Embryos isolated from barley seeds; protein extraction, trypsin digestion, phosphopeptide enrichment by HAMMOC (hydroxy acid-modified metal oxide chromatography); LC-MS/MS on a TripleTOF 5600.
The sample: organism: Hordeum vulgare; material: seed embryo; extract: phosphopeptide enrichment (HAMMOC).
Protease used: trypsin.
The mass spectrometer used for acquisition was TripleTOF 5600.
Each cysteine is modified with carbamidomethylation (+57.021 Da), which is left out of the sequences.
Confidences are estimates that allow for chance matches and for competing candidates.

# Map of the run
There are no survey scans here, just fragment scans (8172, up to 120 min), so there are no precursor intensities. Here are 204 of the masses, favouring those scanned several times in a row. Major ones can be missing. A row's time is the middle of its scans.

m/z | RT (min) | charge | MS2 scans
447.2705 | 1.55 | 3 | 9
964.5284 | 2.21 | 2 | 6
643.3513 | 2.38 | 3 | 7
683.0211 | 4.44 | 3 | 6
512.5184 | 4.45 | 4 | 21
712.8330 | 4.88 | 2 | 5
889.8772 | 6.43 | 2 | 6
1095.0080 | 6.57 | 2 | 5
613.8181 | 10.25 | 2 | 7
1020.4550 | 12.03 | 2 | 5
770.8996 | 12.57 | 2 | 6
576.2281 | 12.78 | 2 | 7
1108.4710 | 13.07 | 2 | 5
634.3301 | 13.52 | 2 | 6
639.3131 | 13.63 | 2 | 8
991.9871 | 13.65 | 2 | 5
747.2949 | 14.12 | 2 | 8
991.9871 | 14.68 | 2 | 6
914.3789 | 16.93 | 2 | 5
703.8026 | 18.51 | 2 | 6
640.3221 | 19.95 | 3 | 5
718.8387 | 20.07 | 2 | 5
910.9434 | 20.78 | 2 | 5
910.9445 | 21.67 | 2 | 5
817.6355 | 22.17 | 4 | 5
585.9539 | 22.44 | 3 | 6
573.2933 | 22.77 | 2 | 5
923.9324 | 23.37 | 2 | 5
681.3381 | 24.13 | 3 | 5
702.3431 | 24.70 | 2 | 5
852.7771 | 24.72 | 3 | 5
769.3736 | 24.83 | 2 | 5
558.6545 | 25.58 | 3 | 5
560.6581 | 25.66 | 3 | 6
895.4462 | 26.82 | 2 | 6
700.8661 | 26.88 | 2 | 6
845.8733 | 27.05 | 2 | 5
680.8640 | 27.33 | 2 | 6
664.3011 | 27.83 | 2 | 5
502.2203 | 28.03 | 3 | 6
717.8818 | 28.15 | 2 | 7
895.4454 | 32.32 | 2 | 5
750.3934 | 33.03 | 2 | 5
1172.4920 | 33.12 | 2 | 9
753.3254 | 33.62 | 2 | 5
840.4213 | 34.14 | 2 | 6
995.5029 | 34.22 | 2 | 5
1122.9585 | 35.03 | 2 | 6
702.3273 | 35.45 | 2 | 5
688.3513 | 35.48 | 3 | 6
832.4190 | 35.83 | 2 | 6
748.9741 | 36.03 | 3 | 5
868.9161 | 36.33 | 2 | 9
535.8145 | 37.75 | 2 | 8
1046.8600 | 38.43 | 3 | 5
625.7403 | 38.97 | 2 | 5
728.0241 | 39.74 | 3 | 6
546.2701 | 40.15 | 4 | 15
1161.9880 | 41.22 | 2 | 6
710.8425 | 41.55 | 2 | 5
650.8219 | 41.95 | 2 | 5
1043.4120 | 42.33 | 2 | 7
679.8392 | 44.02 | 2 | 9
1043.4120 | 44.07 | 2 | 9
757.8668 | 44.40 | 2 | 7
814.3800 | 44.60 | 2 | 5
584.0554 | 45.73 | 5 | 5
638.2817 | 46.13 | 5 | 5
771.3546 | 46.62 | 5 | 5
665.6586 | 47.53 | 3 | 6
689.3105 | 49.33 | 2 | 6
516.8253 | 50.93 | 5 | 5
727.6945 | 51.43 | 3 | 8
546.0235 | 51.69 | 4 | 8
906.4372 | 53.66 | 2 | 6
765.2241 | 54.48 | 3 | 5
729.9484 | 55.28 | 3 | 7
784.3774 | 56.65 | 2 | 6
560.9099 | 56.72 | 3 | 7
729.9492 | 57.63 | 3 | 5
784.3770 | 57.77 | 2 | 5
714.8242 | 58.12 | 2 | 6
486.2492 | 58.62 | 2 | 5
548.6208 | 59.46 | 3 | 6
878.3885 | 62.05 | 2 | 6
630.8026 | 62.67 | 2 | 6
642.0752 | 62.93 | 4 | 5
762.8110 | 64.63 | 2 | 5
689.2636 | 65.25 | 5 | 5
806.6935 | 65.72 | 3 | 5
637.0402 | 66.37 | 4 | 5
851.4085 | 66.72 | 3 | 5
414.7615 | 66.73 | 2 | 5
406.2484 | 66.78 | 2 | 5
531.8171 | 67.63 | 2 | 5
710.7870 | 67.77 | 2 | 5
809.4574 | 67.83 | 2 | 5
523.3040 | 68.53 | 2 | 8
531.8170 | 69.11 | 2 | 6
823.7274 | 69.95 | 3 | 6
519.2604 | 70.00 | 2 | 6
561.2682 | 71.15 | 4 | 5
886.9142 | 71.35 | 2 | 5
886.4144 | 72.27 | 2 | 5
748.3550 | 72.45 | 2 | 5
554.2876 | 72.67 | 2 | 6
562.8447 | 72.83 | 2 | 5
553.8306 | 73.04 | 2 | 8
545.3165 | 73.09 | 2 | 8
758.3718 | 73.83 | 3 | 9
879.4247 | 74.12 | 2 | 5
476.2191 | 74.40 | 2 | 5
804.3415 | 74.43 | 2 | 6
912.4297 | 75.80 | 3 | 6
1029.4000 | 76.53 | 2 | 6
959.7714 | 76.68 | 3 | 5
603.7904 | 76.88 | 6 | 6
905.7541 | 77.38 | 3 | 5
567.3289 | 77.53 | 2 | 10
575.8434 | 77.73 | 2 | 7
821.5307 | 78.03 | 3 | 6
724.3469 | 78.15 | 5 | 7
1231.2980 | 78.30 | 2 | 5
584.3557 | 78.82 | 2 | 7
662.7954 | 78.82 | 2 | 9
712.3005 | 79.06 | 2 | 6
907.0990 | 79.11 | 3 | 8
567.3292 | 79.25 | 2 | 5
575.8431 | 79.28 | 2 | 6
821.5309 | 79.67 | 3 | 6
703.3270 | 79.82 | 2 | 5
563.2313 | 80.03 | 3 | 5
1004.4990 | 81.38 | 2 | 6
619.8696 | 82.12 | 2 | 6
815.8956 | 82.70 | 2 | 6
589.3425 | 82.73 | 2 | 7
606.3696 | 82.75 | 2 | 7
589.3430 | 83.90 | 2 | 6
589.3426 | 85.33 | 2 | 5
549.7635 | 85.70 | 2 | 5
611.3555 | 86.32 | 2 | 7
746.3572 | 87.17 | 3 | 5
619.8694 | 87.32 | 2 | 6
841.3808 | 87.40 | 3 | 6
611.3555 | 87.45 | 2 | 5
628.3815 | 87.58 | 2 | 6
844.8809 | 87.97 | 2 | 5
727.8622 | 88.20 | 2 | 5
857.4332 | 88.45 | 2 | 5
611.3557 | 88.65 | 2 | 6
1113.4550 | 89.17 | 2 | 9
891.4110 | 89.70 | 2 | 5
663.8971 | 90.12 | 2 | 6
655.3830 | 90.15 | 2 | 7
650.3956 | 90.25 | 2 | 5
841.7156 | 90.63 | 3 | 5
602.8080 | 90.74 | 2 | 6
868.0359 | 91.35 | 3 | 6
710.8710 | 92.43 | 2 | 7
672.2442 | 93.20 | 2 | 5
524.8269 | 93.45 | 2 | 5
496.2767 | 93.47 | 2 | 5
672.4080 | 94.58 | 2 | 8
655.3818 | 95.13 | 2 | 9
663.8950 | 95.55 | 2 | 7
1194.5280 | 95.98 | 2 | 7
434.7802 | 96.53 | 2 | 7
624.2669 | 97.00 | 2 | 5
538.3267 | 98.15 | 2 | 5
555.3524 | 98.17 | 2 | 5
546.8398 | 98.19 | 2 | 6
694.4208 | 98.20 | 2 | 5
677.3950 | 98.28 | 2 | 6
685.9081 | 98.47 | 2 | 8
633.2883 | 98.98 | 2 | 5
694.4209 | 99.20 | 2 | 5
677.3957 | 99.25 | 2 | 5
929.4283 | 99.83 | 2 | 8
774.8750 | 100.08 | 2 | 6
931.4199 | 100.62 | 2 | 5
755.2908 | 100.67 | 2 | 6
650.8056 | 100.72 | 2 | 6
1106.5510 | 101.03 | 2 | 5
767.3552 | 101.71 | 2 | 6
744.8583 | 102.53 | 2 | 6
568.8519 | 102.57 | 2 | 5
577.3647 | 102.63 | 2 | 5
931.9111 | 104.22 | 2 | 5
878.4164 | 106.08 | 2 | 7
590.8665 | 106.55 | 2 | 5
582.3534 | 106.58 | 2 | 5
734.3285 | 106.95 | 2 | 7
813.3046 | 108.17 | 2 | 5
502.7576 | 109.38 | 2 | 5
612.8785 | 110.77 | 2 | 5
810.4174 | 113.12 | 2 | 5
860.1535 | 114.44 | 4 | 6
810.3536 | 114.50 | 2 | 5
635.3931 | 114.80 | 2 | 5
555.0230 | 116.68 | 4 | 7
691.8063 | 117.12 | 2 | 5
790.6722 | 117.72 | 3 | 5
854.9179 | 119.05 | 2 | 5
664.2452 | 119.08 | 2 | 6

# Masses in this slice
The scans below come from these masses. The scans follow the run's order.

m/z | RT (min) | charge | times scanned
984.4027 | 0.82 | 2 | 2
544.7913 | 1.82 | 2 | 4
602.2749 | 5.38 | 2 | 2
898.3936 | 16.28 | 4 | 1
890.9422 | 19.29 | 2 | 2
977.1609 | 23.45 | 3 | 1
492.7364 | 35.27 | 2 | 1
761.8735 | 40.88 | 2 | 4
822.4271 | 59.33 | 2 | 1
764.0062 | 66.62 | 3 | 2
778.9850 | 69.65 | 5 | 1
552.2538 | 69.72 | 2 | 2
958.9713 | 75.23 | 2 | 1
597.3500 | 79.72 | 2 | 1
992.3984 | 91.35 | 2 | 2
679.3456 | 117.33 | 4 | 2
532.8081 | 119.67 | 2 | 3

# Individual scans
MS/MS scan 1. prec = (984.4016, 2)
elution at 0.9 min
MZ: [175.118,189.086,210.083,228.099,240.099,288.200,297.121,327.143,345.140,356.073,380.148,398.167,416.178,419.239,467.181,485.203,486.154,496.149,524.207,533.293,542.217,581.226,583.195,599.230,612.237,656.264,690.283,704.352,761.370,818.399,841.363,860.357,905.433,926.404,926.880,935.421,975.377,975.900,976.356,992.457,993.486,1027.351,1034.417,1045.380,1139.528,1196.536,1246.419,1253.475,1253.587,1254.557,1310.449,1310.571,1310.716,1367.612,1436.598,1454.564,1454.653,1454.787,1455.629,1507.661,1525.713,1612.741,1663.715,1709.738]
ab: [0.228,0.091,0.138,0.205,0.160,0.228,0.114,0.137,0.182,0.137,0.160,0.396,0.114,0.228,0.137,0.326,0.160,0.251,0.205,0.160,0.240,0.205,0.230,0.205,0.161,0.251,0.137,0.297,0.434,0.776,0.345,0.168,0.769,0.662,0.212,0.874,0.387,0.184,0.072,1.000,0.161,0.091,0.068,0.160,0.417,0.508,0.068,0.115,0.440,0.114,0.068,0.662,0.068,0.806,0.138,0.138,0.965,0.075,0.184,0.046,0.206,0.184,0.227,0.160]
Likeliest peptide: TSS[+79.9663]SASGGGGFSSGGGNNMLR (0.65); or TSSS[+79.9663]ASGGGGFSSGGGNNMLR (0.30)
Fragment matches (best match): 175.118 (y1); 189.086 (b2); 288.200 (y2); 345.140 (b4-H3PO4); 416.178 (b5-H3PO4); 419.239 (y3); 496.149 (b5-H2O); 533.293 (y4); 704.352 (y6); 761.370 (y7); 818.399 (y8); 841.363 (y19-H3PO4++); 905.433 (y9); 935.421 (p-H3PO4++); 975.377 (p-H2O++); 975.900 (p-NH3++); 976.356 (b11); 992.457 (y10); 1045.380 (b12-H2O); 1139.528 (y11); 1196.536 (y12); 1246.419 (b15-H2O); 1253.587 (y13); 1310.571 (y14); 1367.612 (y15); 1454.653 (y16); 1507.661 (y17-H2O); 1612.741 (y18)

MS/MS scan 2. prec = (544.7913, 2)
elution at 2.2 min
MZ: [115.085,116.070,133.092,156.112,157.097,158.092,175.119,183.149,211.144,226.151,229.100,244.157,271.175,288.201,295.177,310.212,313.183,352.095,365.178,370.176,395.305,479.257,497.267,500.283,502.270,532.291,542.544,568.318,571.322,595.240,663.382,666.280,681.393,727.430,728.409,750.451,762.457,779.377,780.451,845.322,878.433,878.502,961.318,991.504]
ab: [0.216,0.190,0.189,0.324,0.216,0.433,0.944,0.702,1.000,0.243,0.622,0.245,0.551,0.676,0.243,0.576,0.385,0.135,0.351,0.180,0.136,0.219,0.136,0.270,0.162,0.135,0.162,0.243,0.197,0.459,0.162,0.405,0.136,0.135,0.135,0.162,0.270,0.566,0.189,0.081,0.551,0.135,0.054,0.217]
Likeliest peptide: PLVLAPSS[+79.9663]PK (0.98)
Fragment matches: 183.149 (a2); 211.144 (b2); 310.212 (b3); 313.183 (y3-H3PO4); 497.267 (y5-H3PO4); 568.318 (y6-H3PO4); 595.240 (y5); 666.280 (y6); 681.393 (y7-H3PO4); 779.377 (y7); 780.451 (y8-H3PO4); 878.433 (y8); 991.504 (y9)

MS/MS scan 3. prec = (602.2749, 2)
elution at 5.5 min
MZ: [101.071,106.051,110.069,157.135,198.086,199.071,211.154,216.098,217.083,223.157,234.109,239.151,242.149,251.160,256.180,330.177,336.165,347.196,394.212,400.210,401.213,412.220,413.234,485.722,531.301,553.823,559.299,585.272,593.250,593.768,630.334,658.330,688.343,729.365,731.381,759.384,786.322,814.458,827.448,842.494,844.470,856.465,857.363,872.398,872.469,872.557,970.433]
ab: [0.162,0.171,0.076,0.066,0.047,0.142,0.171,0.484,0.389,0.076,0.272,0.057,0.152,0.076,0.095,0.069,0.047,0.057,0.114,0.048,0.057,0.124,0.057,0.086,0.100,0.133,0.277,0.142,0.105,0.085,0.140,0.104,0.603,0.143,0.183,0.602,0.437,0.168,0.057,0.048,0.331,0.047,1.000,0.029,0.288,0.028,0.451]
Likeliest peptide: RVSS[+79.9663]FEALQS (0.55); or RVS[+79.9663]SFEALQS (0.45)
Fragment matches (best match): 101.071 (imm Q); 106.051 (y1); 216.098 (y2-H2O); 217.083 (y2-NH3); 234.109 (y2); 239.151 (b2-NH3); 256.180 (b2); 347.196 (y3); 401.213 (y4-NH3); 485.722 (b8++); 559.299 (b5-H3PO4); 593.768 (p-NH3++); 688.343 (b6-H3PO4); 759.384 (b7-H3PO4); 786.322 (b6); 857.363 (b7); 872.469 (b8-H3PO4); 970.433 (b8)

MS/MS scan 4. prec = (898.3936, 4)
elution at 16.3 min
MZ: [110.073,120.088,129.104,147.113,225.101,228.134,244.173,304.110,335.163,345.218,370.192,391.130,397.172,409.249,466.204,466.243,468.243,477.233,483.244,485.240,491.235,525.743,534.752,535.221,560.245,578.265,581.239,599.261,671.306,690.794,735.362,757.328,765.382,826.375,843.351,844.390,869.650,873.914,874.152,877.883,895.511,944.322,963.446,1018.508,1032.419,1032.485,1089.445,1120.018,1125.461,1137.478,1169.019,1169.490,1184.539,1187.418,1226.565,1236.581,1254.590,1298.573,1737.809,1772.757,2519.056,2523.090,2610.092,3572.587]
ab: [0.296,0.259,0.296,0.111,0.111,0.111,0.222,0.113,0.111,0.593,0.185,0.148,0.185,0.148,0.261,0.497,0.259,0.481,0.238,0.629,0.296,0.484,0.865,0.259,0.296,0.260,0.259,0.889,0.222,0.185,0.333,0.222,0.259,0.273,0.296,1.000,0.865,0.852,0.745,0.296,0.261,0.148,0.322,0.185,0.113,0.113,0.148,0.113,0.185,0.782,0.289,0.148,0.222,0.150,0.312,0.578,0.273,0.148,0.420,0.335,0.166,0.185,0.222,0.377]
Likeliest peptide: RGGVDNASSHSSVSGATDSFSGLNLDKDDDSS[+79.9663]PTK (0.65); or RGGVDNASSHSSVSGATDSFSGLNLDKDDDS[+79.9663]SPTK (0.20)
Fragment matches (best match): 110.073 (imm H); 147.113 (y1); 228.134 (internal LN); 345.218 (y3); 485.240 (b5); 491.235 (b10++); 525.743 (b11-H2O++); 534.752 (b11++); 578.265 (b12++); 581.239 (y5-H2O); 671.306 (b14++); 826.375 (b9-H2O); 844.390 (b9); 873.914 (p-H3PO4++++); 877.883 (b19-H2O++); 944.322 (y8); 963.446 (b10-H2O); 1120.018 (y22-H3PO4++); 1125.461 (y21++); 1236.581 (b13-H2O); 1254.590 (b13); 1772.757 (b19); 2523.090 (y24); 2610.092 (y25)

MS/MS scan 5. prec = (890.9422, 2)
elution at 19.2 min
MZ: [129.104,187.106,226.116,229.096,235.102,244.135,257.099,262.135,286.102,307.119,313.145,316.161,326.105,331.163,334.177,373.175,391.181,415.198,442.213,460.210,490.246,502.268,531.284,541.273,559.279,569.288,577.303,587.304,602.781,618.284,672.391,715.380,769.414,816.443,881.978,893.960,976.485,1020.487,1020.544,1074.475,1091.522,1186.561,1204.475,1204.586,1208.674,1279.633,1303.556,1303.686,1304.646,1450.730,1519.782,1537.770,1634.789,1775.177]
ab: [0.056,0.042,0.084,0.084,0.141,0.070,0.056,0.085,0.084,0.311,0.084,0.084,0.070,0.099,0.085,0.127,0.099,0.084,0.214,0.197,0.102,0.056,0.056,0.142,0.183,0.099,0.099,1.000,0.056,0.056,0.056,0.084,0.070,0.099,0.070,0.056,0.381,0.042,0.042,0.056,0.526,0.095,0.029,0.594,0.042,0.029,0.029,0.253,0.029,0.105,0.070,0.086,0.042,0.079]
Likeliest peptide: GSVSFVIDCTKPVEDK (0.99)
Fragment matches: 129.104 (y1-H2O); 226.116 (b3-H2O); 262.135 (y2); 313.145 (b4-H2O); 331.163 (b4); 334.177 (internal VSF); 373.175 (y3-H2O); 391.181 (y3); 460.210 (b5-H2O); 490.246 (y4); 559.279 (b6-H2O); 569.288 (y5-H2O); 577.303 (b6); 587.304 (y5); 816.443 (y7); 976.485 (y8); 1074.475 (y9-NH3); 1091.522 (y9); 1186.561 (y10-H2O); 1204.586 (y10); 1450.730 (y12); 1537.770 (y13); 1634.789 (b15)

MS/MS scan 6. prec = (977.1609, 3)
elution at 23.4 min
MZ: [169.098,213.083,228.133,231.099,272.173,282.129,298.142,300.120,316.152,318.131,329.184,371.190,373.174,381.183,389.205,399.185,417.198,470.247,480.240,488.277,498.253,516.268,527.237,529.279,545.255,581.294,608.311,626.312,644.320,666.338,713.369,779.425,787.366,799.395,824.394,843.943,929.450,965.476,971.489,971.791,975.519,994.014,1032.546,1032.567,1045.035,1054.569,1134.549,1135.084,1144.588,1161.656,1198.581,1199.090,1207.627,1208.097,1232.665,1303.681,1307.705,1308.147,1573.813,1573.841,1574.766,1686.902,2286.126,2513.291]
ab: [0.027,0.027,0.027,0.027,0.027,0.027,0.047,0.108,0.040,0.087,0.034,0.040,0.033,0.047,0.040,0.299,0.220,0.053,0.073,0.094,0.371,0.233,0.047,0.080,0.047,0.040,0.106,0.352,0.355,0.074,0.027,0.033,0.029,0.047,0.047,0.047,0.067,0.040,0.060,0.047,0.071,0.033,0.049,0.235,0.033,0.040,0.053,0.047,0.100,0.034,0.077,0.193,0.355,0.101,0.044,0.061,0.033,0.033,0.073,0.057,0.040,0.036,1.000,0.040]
Likeliest peptide: VSETVQPTTEGNIGGGVAAEGPVLHGEAPR (0.99)
Fragment matches: 169.098 (b2-H2O); 231.099 (internal ET); 272.173 (y2); 298.142 (b3-H2O); 300.120 (internal SET-H2O); 316.152 (b3); 318.131 (internal SET); 329.184 (internal TVQ); 389.205 (a4); 399.185 (b4-H2O); 417.198 (b4); 488.277 (y9++); 498.253 (b5-H2O); 516.268 (b5); 529.279 (y5); 581.294 (y11++); 608.311 (y12-NH3++); 626.312 (b6-H2O); 644.320 (b6); 666.338 (y6); 779.425 (y7); 843.943 (y18++); 971.489 (p-NH3+++); 975.519 (y9); 994.014 (y21++); 1032.567 (y10); 1135.084 (y24-NH3++); 1144.588 (y11-NH3); 1198.581 (y25-H2O++); 1199.090 (y25-NH3++); 1207.627 (y25++); 1232.665 (y12); 1303.681 (y13); 1573.813 (y17); 1686.902 (y18); 2286.126 (y24); 2513.291 (y26)

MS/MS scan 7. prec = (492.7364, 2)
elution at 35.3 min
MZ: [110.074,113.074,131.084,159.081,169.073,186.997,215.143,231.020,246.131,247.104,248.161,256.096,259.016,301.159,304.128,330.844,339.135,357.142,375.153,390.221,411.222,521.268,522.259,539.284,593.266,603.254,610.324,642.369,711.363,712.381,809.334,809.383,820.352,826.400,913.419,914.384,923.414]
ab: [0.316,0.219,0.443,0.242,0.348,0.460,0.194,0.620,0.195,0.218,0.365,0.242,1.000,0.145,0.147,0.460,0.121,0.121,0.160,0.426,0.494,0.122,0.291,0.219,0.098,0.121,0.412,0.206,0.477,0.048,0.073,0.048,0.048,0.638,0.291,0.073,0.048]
Likeliest peptide: ASDTAQYTK (0.99)
Fragment matches: 248.161 (y2); 256.096 (b3-H2O); 357.142 (b4-H2O); 375.153 (b4); 411.222 (y3); 521.268 (y4-H2O); 522.259 (y4-NH3); 539.284 (y4); 610.324 (y5); 711.363 (y6); 809.383 (y7-NH3); 820.352 (b8-H2O); 826.400 (y7); 913.419 (y8)

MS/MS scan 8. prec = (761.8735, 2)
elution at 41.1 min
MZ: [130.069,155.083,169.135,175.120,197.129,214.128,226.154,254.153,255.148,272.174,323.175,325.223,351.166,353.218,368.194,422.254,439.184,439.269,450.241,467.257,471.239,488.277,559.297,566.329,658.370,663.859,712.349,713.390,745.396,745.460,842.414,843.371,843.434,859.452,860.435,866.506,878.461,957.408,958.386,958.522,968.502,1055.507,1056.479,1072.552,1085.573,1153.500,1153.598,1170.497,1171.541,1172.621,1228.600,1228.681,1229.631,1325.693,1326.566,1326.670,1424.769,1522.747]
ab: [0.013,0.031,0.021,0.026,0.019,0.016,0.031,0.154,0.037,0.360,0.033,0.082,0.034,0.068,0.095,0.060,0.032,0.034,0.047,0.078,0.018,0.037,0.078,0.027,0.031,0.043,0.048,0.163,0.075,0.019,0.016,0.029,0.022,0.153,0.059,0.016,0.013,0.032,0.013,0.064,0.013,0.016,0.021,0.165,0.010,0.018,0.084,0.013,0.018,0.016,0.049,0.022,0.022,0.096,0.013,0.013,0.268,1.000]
Likeliest peptide: VPGVNVNSVAFS[+79.9663]PR (0.99)
Fragment matches: 155.083 (internal PG); 169.135 (a2); 175.120 (y1); 197.129 (b2); 226.154 (a3); 254.153 (b3); 255.148 (y2-NH3); 272.174 (y2); 325.223 (a4); 353.218 (b4); 368.194 (internal PGVN); 439.269 (a5); 450.241 (b5-NH3); 467.257 (b5); 559.297 (y5-H3PO4); 566.329 (b6); 658.370 (y6-H3PO4); 712.349 (y13++); 745.396 (y7-H3PO4); 843.371 (y7); 859.452 (y8-H3PO4); 957.408 (y8); 958.522 (y9-H3PO4); 1056.479 (y9); 1072.552 (y10-H3PO4); 1153.500 (y10-NH3); 1153.598 (b12-H3PO4); 1325.693 (y13-H3PO4); 1522.747 (p)

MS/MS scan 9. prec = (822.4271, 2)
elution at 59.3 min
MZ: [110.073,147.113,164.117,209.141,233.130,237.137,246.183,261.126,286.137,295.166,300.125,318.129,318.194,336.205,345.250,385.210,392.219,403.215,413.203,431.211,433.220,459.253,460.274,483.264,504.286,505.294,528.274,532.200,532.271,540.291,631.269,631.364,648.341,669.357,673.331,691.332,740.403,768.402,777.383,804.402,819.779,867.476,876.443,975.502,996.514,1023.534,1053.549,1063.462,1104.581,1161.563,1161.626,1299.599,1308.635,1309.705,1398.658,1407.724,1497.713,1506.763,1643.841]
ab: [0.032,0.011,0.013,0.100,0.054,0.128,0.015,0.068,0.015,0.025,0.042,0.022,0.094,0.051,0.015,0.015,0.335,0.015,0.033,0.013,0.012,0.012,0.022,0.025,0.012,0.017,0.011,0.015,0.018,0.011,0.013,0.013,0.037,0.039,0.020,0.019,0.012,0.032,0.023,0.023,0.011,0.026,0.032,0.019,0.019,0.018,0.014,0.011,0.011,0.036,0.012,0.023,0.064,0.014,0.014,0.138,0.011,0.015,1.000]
Likeliest peptide: HVVFGEVVEGMDVVK (0.99)
Fragment matches: 110.073 (imm H); 147.113 (y1); 209.141 (a2); 237.137 (b2); 246.183 (y2); 286.137 (internal GEV); 318.194 (b3-H2O); 336.205 (b3); 345.250 (y3); 385.210 (internal GEVV); 460.274 (y4); 483.264 (b4); 540.291 (b5); 648.341 (y6); 740.403 (a7); 768.402 (b7); 777.383 (y7); 867.476 (b8); 876.443 (y8); 975.502 (y9); 996.514 (b9); 1053.549 (b10); 1104.581 (y10); 1161.563 (y11); 1299.599 (b12); 1308.635 (y12); 1398.658 (b13); 1407.724 (y13); 1497.713 (b14); 1506.763 (y14); 1643.841 (p)

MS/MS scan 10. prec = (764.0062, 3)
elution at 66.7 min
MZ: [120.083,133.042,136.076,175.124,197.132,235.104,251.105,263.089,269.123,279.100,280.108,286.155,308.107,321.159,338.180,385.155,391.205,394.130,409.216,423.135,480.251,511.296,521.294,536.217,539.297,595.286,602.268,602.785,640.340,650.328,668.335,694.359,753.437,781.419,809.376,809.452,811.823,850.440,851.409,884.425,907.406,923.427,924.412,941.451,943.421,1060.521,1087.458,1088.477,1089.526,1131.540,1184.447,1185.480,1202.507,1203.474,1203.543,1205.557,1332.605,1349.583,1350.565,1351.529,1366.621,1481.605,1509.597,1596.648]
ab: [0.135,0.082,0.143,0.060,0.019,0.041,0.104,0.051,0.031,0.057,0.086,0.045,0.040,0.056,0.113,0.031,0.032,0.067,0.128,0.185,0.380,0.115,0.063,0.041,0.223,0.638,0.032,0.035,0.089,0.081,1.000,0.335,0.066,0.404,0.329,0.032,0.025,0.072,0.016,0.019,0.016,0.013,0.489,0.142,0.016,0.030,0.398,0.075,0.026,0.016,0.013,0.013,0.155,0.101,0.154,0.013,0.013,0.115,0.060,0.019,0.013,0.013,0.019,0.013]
Likeliest peptide: ERGPVEICFDYDDVDAAYR (0.99)
Fragment matches: 120.083 (imm F); 133.042 (imm C(cam)); 136.076 (imm Y); 269.123 (b2-NH3); 286.155 (b2); 308.107 (internal CF); 321.159 (y2-NH3); 338.180 (y2); 391.205 (y3-H2O); 409.216 (y3); 423.135 (internal CFD); 480.251 (y4); 511.296 (a5); 536.217 (internal ICFD); 539.297 (b5); 595.286 (y5); 602.268 (b10++); 640.340 (a6); 650.328 (b6-H2O); 668.335 (b6); 694.359 (y6); 781.419 (b7); 809.376 (y7); 923.427 (b8-H2O); 924.412 (y8); 941.451 (b8); 1087.458 (y9); 1185.480 (y10-NH3); 1202.507 (y10); 1203.543 (b10); 1349.583 (y11); 1366.621 (b11); 1509.597 (y12); 1596.648 (b13)

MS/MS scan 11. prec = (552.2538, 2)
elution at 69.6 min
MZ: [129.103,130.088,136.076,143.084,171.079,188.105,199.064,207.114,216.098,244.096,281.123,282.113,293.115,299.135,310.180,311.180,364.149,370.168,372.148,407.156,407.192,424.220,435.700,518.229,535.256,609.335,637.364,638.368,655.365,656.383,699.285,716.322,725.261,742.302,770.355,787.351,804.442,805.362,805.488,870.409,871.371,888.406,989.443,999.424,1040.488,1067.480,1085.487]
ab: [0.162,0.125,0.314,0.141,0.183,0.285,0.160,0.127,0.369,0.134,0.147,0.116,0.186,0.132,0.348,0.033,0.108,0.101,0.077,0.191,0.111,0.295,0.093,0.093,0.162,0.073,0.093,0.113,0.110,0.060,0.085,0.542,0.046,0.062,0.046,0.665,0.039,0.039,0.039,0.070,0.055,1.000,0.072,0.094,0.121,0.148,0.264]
Likeliest peptide: NTTAYENYK (0.99)
Fragment matches: 129.103 (y1-H2O); 130.088 (y1-NH3); 136.076 (imm Y); 188.105 (a2); 216.098 (b2); 293.115 (internal YE); 299.135 (b3-H2O); 310.180 (y2); 364.149 (internal AYE); 370.168 (b4-H2O); 407.156 (internal YEN); 407.192 (y3-NH3); 424.220 (y3); 435.700 (y7-H2O++); 535.256 (y4-H2O); 699.285 (y5-NH3); 716.322 (y5); 787.351 (y6); 870.409 (y7-H2O); 871.371 (y7-NH3); 888.406 (y7); 989.443 (y8)

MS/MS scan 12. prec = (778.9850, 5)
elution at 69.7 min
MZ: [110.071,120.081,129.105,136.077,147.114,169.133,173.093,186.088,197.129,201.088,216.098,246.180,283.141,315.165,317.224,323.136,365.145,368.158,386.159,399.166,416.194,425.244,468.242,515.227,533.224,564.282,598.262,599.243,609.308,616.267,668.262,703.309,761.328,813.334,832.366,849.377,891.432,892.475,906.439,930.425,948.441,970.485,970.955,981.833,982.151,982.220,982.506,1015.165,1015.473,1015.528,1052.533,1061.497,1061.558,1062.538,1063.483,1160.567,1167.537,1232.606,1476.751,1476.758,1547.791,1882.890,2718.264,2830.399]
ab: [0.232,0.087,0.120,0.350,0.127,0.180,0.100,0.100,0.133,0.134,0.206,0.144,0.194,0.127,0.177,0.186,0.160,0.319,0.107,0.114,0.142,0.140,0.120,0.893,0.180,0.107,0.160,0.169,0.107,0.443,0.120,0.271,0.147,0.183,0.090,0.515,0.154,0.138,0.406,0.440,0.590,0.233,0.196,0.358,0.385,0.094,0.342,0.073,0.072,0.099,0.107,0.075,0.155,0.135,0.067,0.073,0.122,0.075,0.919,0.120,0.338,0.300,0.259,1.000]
Likeliest peptide: EAANFTSQVIIMNHPGQIGNGYAPVLDCHTSHIAVK selected as M+1 (0.90)
Fragment matches: 110.071 (imm H); 120.081 (imm F); 136.077 (imm Y); 147.114 (y1); 173.093 (a2); 201.088 (b2); 246.180 (y2); 283.141 (internal PGQ); 315.165 (internal SQV); 317.224 (y3); 368.158 (b4-H2O); 515.227 (b5-H2O); 616.267 (b6-H2O); 703.309 (b7-H2O); 849.377 (b8); 930.425 (b9-H2O); 948.441 (b9); 1052.533 (y9); 1167.537 (y10); 1476.758 (y13); 1547.791 (y14)

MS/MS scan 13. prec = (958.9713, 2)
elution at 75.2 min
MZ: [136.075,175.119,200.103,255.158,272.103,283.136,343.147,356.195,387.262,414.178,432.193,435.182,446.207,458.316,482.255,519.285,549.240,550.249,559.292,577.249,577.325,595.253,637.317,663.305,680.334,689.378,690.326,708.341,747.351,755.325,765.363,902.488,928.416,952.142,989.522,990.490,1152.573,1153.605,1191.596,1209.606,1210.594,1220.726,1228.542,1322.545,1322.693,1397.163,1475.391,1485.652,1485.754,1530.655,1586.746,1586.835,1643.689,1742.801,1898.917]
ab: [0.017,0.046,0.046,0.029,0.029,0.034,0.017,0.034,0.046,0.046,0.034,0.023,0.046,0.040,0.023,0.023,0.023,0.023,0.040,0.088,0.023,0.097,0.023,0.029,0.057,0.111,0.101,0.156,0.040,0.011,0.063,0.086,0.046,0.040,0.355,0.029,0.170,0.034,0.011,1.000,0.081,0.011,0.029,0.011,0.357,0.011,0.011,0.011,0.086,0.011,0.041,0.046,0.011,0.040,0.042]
Likeliest peptide: AAGMTYIGYSNVCAALVR (0.99)
Fragment matches: 136.075 (imm Y); 175.119 (y1); 200.103 (b3); 414.178 (b5-H2O); 432.193 (b5); 458.316 (y4); 577.249 (b6-H2O); 595.253 (b6); 689.378 (y6); 690.326 (b7-H2O); 708.341 (b7); 747.351 (b8-H2O); 765.363 (b8); 902.488 (y8); 928.416 (b9); 989.522 (y9); 1152.573 (y10); 1191.596 (y11-H2O); 1209.606 (y11); 1322.693 (y12); 1485.754 (y13); 1530.655 (b15); 1742.801 (b17)

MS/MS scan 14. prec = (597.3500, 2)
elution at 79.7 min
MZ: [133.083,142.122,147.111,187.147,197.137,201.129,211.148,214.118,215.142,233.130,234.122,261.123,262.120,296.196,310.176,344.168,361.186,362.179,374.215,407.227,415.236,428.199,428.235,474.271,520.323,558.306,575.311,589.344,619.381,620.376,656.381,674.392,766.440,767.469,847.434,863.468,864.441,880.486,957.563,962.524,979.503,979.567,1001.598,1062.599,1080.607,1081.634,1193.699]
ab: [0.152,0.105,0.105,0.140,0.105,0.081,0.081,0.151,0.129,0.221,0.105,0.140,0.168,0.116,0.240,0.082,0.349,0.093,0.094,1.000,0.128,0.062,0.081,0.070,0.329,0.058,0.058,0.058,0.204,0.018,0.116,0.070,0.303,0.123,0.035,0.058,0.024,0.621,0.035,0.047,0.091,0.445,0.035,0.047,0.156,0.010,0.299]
Likeliest peptide: LTVNFVLPYK (0.99)
Fragment matches: 147.111 (y1); 187.147 (a2); 214.118 (internal VN); 215.142 (b2); 233.130 (internal PY-CO); 234.122 (internal NF-CO); 261.123 (internal PY); 262.120 (internal NF); 296.196 (b3-H2O); 310.176 (y2); 361.186 (internal VNF); 407.227 (y3); 474.271 (internal NFVL); 520.323 (y4); 575.311 (b5); 619.381 (y5); 656.381 (b6-H2O); 674.392 (b6); 766.440 (y6); 863.468 (y7-NH3); 880.486 (y7); 962.524 (y8-NH3); 979.567 (y8); 1062.599 (y9-H2O); 1080.607 (y9); 1193.699 (p)

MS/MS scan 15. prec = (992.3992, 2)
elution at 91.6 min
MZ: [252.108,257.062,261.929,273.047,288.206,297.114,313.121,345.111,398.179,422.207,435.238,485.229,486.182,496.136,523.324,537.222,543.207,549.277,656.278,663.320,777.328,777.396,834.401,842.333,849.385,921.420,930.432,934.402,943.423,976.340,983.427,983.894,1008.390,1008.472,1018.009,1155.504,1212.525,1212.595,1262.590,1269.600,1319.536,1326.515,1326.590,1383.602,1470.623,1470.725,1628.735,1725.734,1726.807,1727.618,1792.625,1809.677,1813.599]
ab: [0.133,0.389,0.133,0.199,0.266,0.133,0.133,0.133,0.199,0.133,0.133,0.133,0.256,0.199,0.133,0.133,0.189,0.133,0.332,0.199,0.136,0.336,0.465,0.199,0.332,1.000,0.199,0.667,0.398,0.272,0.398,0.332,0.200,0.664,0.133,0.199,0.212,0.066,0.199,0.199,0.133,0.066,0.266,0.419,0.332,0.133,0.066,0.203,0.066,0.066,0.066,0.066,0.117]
Likeliest peptide: TSS[+79.9663]SASGGGGFSSGGGNNM[+15.9949]LR (0.30); or TS[+79.9663]SSASGGGGFSSGGGNNM[+15.9949]LR (0.30); or TSSS[+79.9663]ASGGGGFSSGGGNNM[+15.9949]LR (0.20); or T[+79.9663]SSSASGGGGFSSGGGNNM[+15.9949]LR (0.15)
Fragment matches (best match): 288.206 (y2); 435.238 (y3); 496.136 (b5-H2O); 549.277 (y4); 663.320 (y5); 834.401 (y8); 849.385 (y19-H3PO4++); 921.420 (y9); 943.423 (p-H3PO4++); 976.340 (b11); 983.894 (p-NH3++); 1008.472 (y10); 1155.504 (y11); 1212.525 (y12); 1262.590 (y14-CH4SO); 1326.590 (y14); 1383.602 (y15); 1470.623 (y16); 1628.735 (y18); 1792.625 (b20-NH3); 1809.677 (b20)

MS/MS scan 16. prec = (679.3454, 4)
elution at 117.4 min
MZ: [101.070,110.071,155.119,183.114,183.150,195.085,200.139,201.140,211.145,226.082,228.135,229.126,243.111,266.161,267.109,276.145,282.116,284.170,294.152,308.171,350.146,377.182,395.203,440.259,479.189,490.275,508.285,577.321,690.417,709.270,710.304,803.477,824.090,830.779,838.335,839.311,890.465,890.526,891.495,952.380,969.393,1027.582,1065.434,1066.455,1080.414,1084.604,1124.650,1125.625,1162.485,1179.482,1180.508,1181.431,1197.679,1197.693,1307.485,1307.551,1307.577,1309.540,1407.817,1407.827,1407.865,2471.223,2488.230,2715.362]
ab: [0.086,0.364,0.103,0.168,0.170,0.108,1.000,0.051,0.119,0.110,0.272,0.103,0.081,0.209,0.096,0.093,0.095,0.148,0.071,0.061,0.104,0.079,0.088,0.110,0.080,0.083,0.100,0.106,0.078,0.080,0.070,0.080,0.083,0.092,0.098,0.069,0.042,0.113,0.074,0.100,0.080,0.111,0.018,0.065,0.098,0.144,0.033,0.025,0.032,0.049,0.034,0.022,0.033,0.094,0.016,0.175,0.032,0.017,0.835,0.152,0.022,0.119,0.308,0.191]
Likeliest peptide: NLPDHETEENQPIIGHSIIHGVHK (0.99)
Fragment matches: 101.070 (imm Q); 110.071 (imm H); 200.139 (a2); 228.135 (b2); 266.161 (y2-H2O); 284.170 (y2); 308.171 (internal IGH); 350.146 (internal PDH); 395.203 (internal IGHS); 440.259 (y4); 479.189 (internal PDHE); 577.321 (y5); 690.417 (y6); 803.477 (y7); 890.526 (y8); 1027.582 (y9); 1065.434 (b9); 1084.604 (y10); 1162.485 (b10-NH3); 1179.482 (b10); 1197.679 (y11); 1307.551 (b11); 1407.827 (y13)

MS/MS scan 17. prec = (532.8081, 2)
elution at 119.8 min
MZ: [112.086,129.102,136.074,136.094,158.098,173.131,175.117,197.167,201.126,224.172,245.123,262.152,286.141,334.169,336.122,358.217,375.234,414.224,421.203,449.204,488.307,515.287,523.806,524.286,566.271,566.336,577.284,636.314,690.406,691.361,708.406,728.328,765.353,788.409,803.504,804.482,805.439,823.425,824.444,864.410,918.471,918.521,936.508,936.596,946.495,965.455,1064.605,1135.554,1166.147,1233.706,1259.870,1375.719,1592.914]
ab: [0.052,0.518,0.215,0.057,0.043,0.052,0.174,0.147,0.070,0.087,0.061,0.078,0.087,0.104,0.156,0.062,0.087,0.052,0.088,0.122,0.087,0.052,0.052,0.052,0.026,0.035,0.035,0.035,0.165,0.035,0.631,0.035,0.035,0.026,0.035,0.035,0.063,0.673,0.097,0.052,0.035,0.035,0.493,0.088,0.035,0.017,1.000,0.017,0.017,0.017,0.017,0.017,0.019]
Likeliest peptide: KLDGYLLSR (0.99)
Fragment matches: 112.086 (imm R-NH3); 136.074 (imm Y); 175.117 (y1); 224.172 (b2-H2O); 245.123 (y2-NH3); 262.152 (y2); 286.141 (internal LDG); 375.234 (y3); 449.204 (internal LDGY); 523.806 (p-H2O++); 524.286 (p-NH3++); 690.406 (y6-H2O); 708.406 (y6); 823.425 (y7); 918.521 (y8-H2O); 936.508 (y8); 1064.605 (p)

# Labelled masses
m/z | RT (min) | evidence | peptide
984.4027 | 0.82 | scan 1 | TSS[+79.9663]SASGGGGFSSGGGNNMLR (site uncertain)
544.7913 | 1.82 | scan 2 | PLVLAPSS[+79.9663]PK
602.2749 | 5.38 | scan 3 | RVSS[+79.9663]FEALQS (site uncertain)
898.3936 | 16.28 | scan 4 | RGGVDNASSHSSVSGATDSFSGLNLDKDDDSS[+79.9663]PTK (site uncertain)
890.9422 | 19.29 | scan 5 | GSVSFVIDCTKPVEDK
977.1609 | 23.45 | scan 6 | VSETVQPTTEGNIGGGVAAEGPVLHGEAPR
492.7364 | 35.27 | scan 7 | ASDTAQYTK
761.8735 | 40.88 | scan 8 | VPGVNVNSVAFS[+79.9663]PR
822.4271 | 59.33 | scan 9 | HVVFGEVVEGMDVVK
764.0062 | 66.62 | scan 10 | ERGPVEICFDYDDVDAAYR
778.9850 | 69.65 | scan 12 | EAANFTSQVIIMNHPGQIGNGYAPVLDCHTSHIAVK selected as M+1
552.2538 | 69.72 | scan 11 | NTTAYENYK
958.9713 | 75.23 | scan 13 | AAGMTYIGYSNVCAALVR
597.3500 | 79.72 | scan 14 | LTVNFVLPYK
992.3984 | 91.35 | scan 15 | TSS[+79.9663]SASGGGGFSSGGGNNM[+15.9949]LR (site uncertain)
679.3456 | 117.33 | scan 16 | NLPDHETEENQPIIGHSIIHGVHK
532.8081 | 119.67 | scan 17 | KLDGYLLSR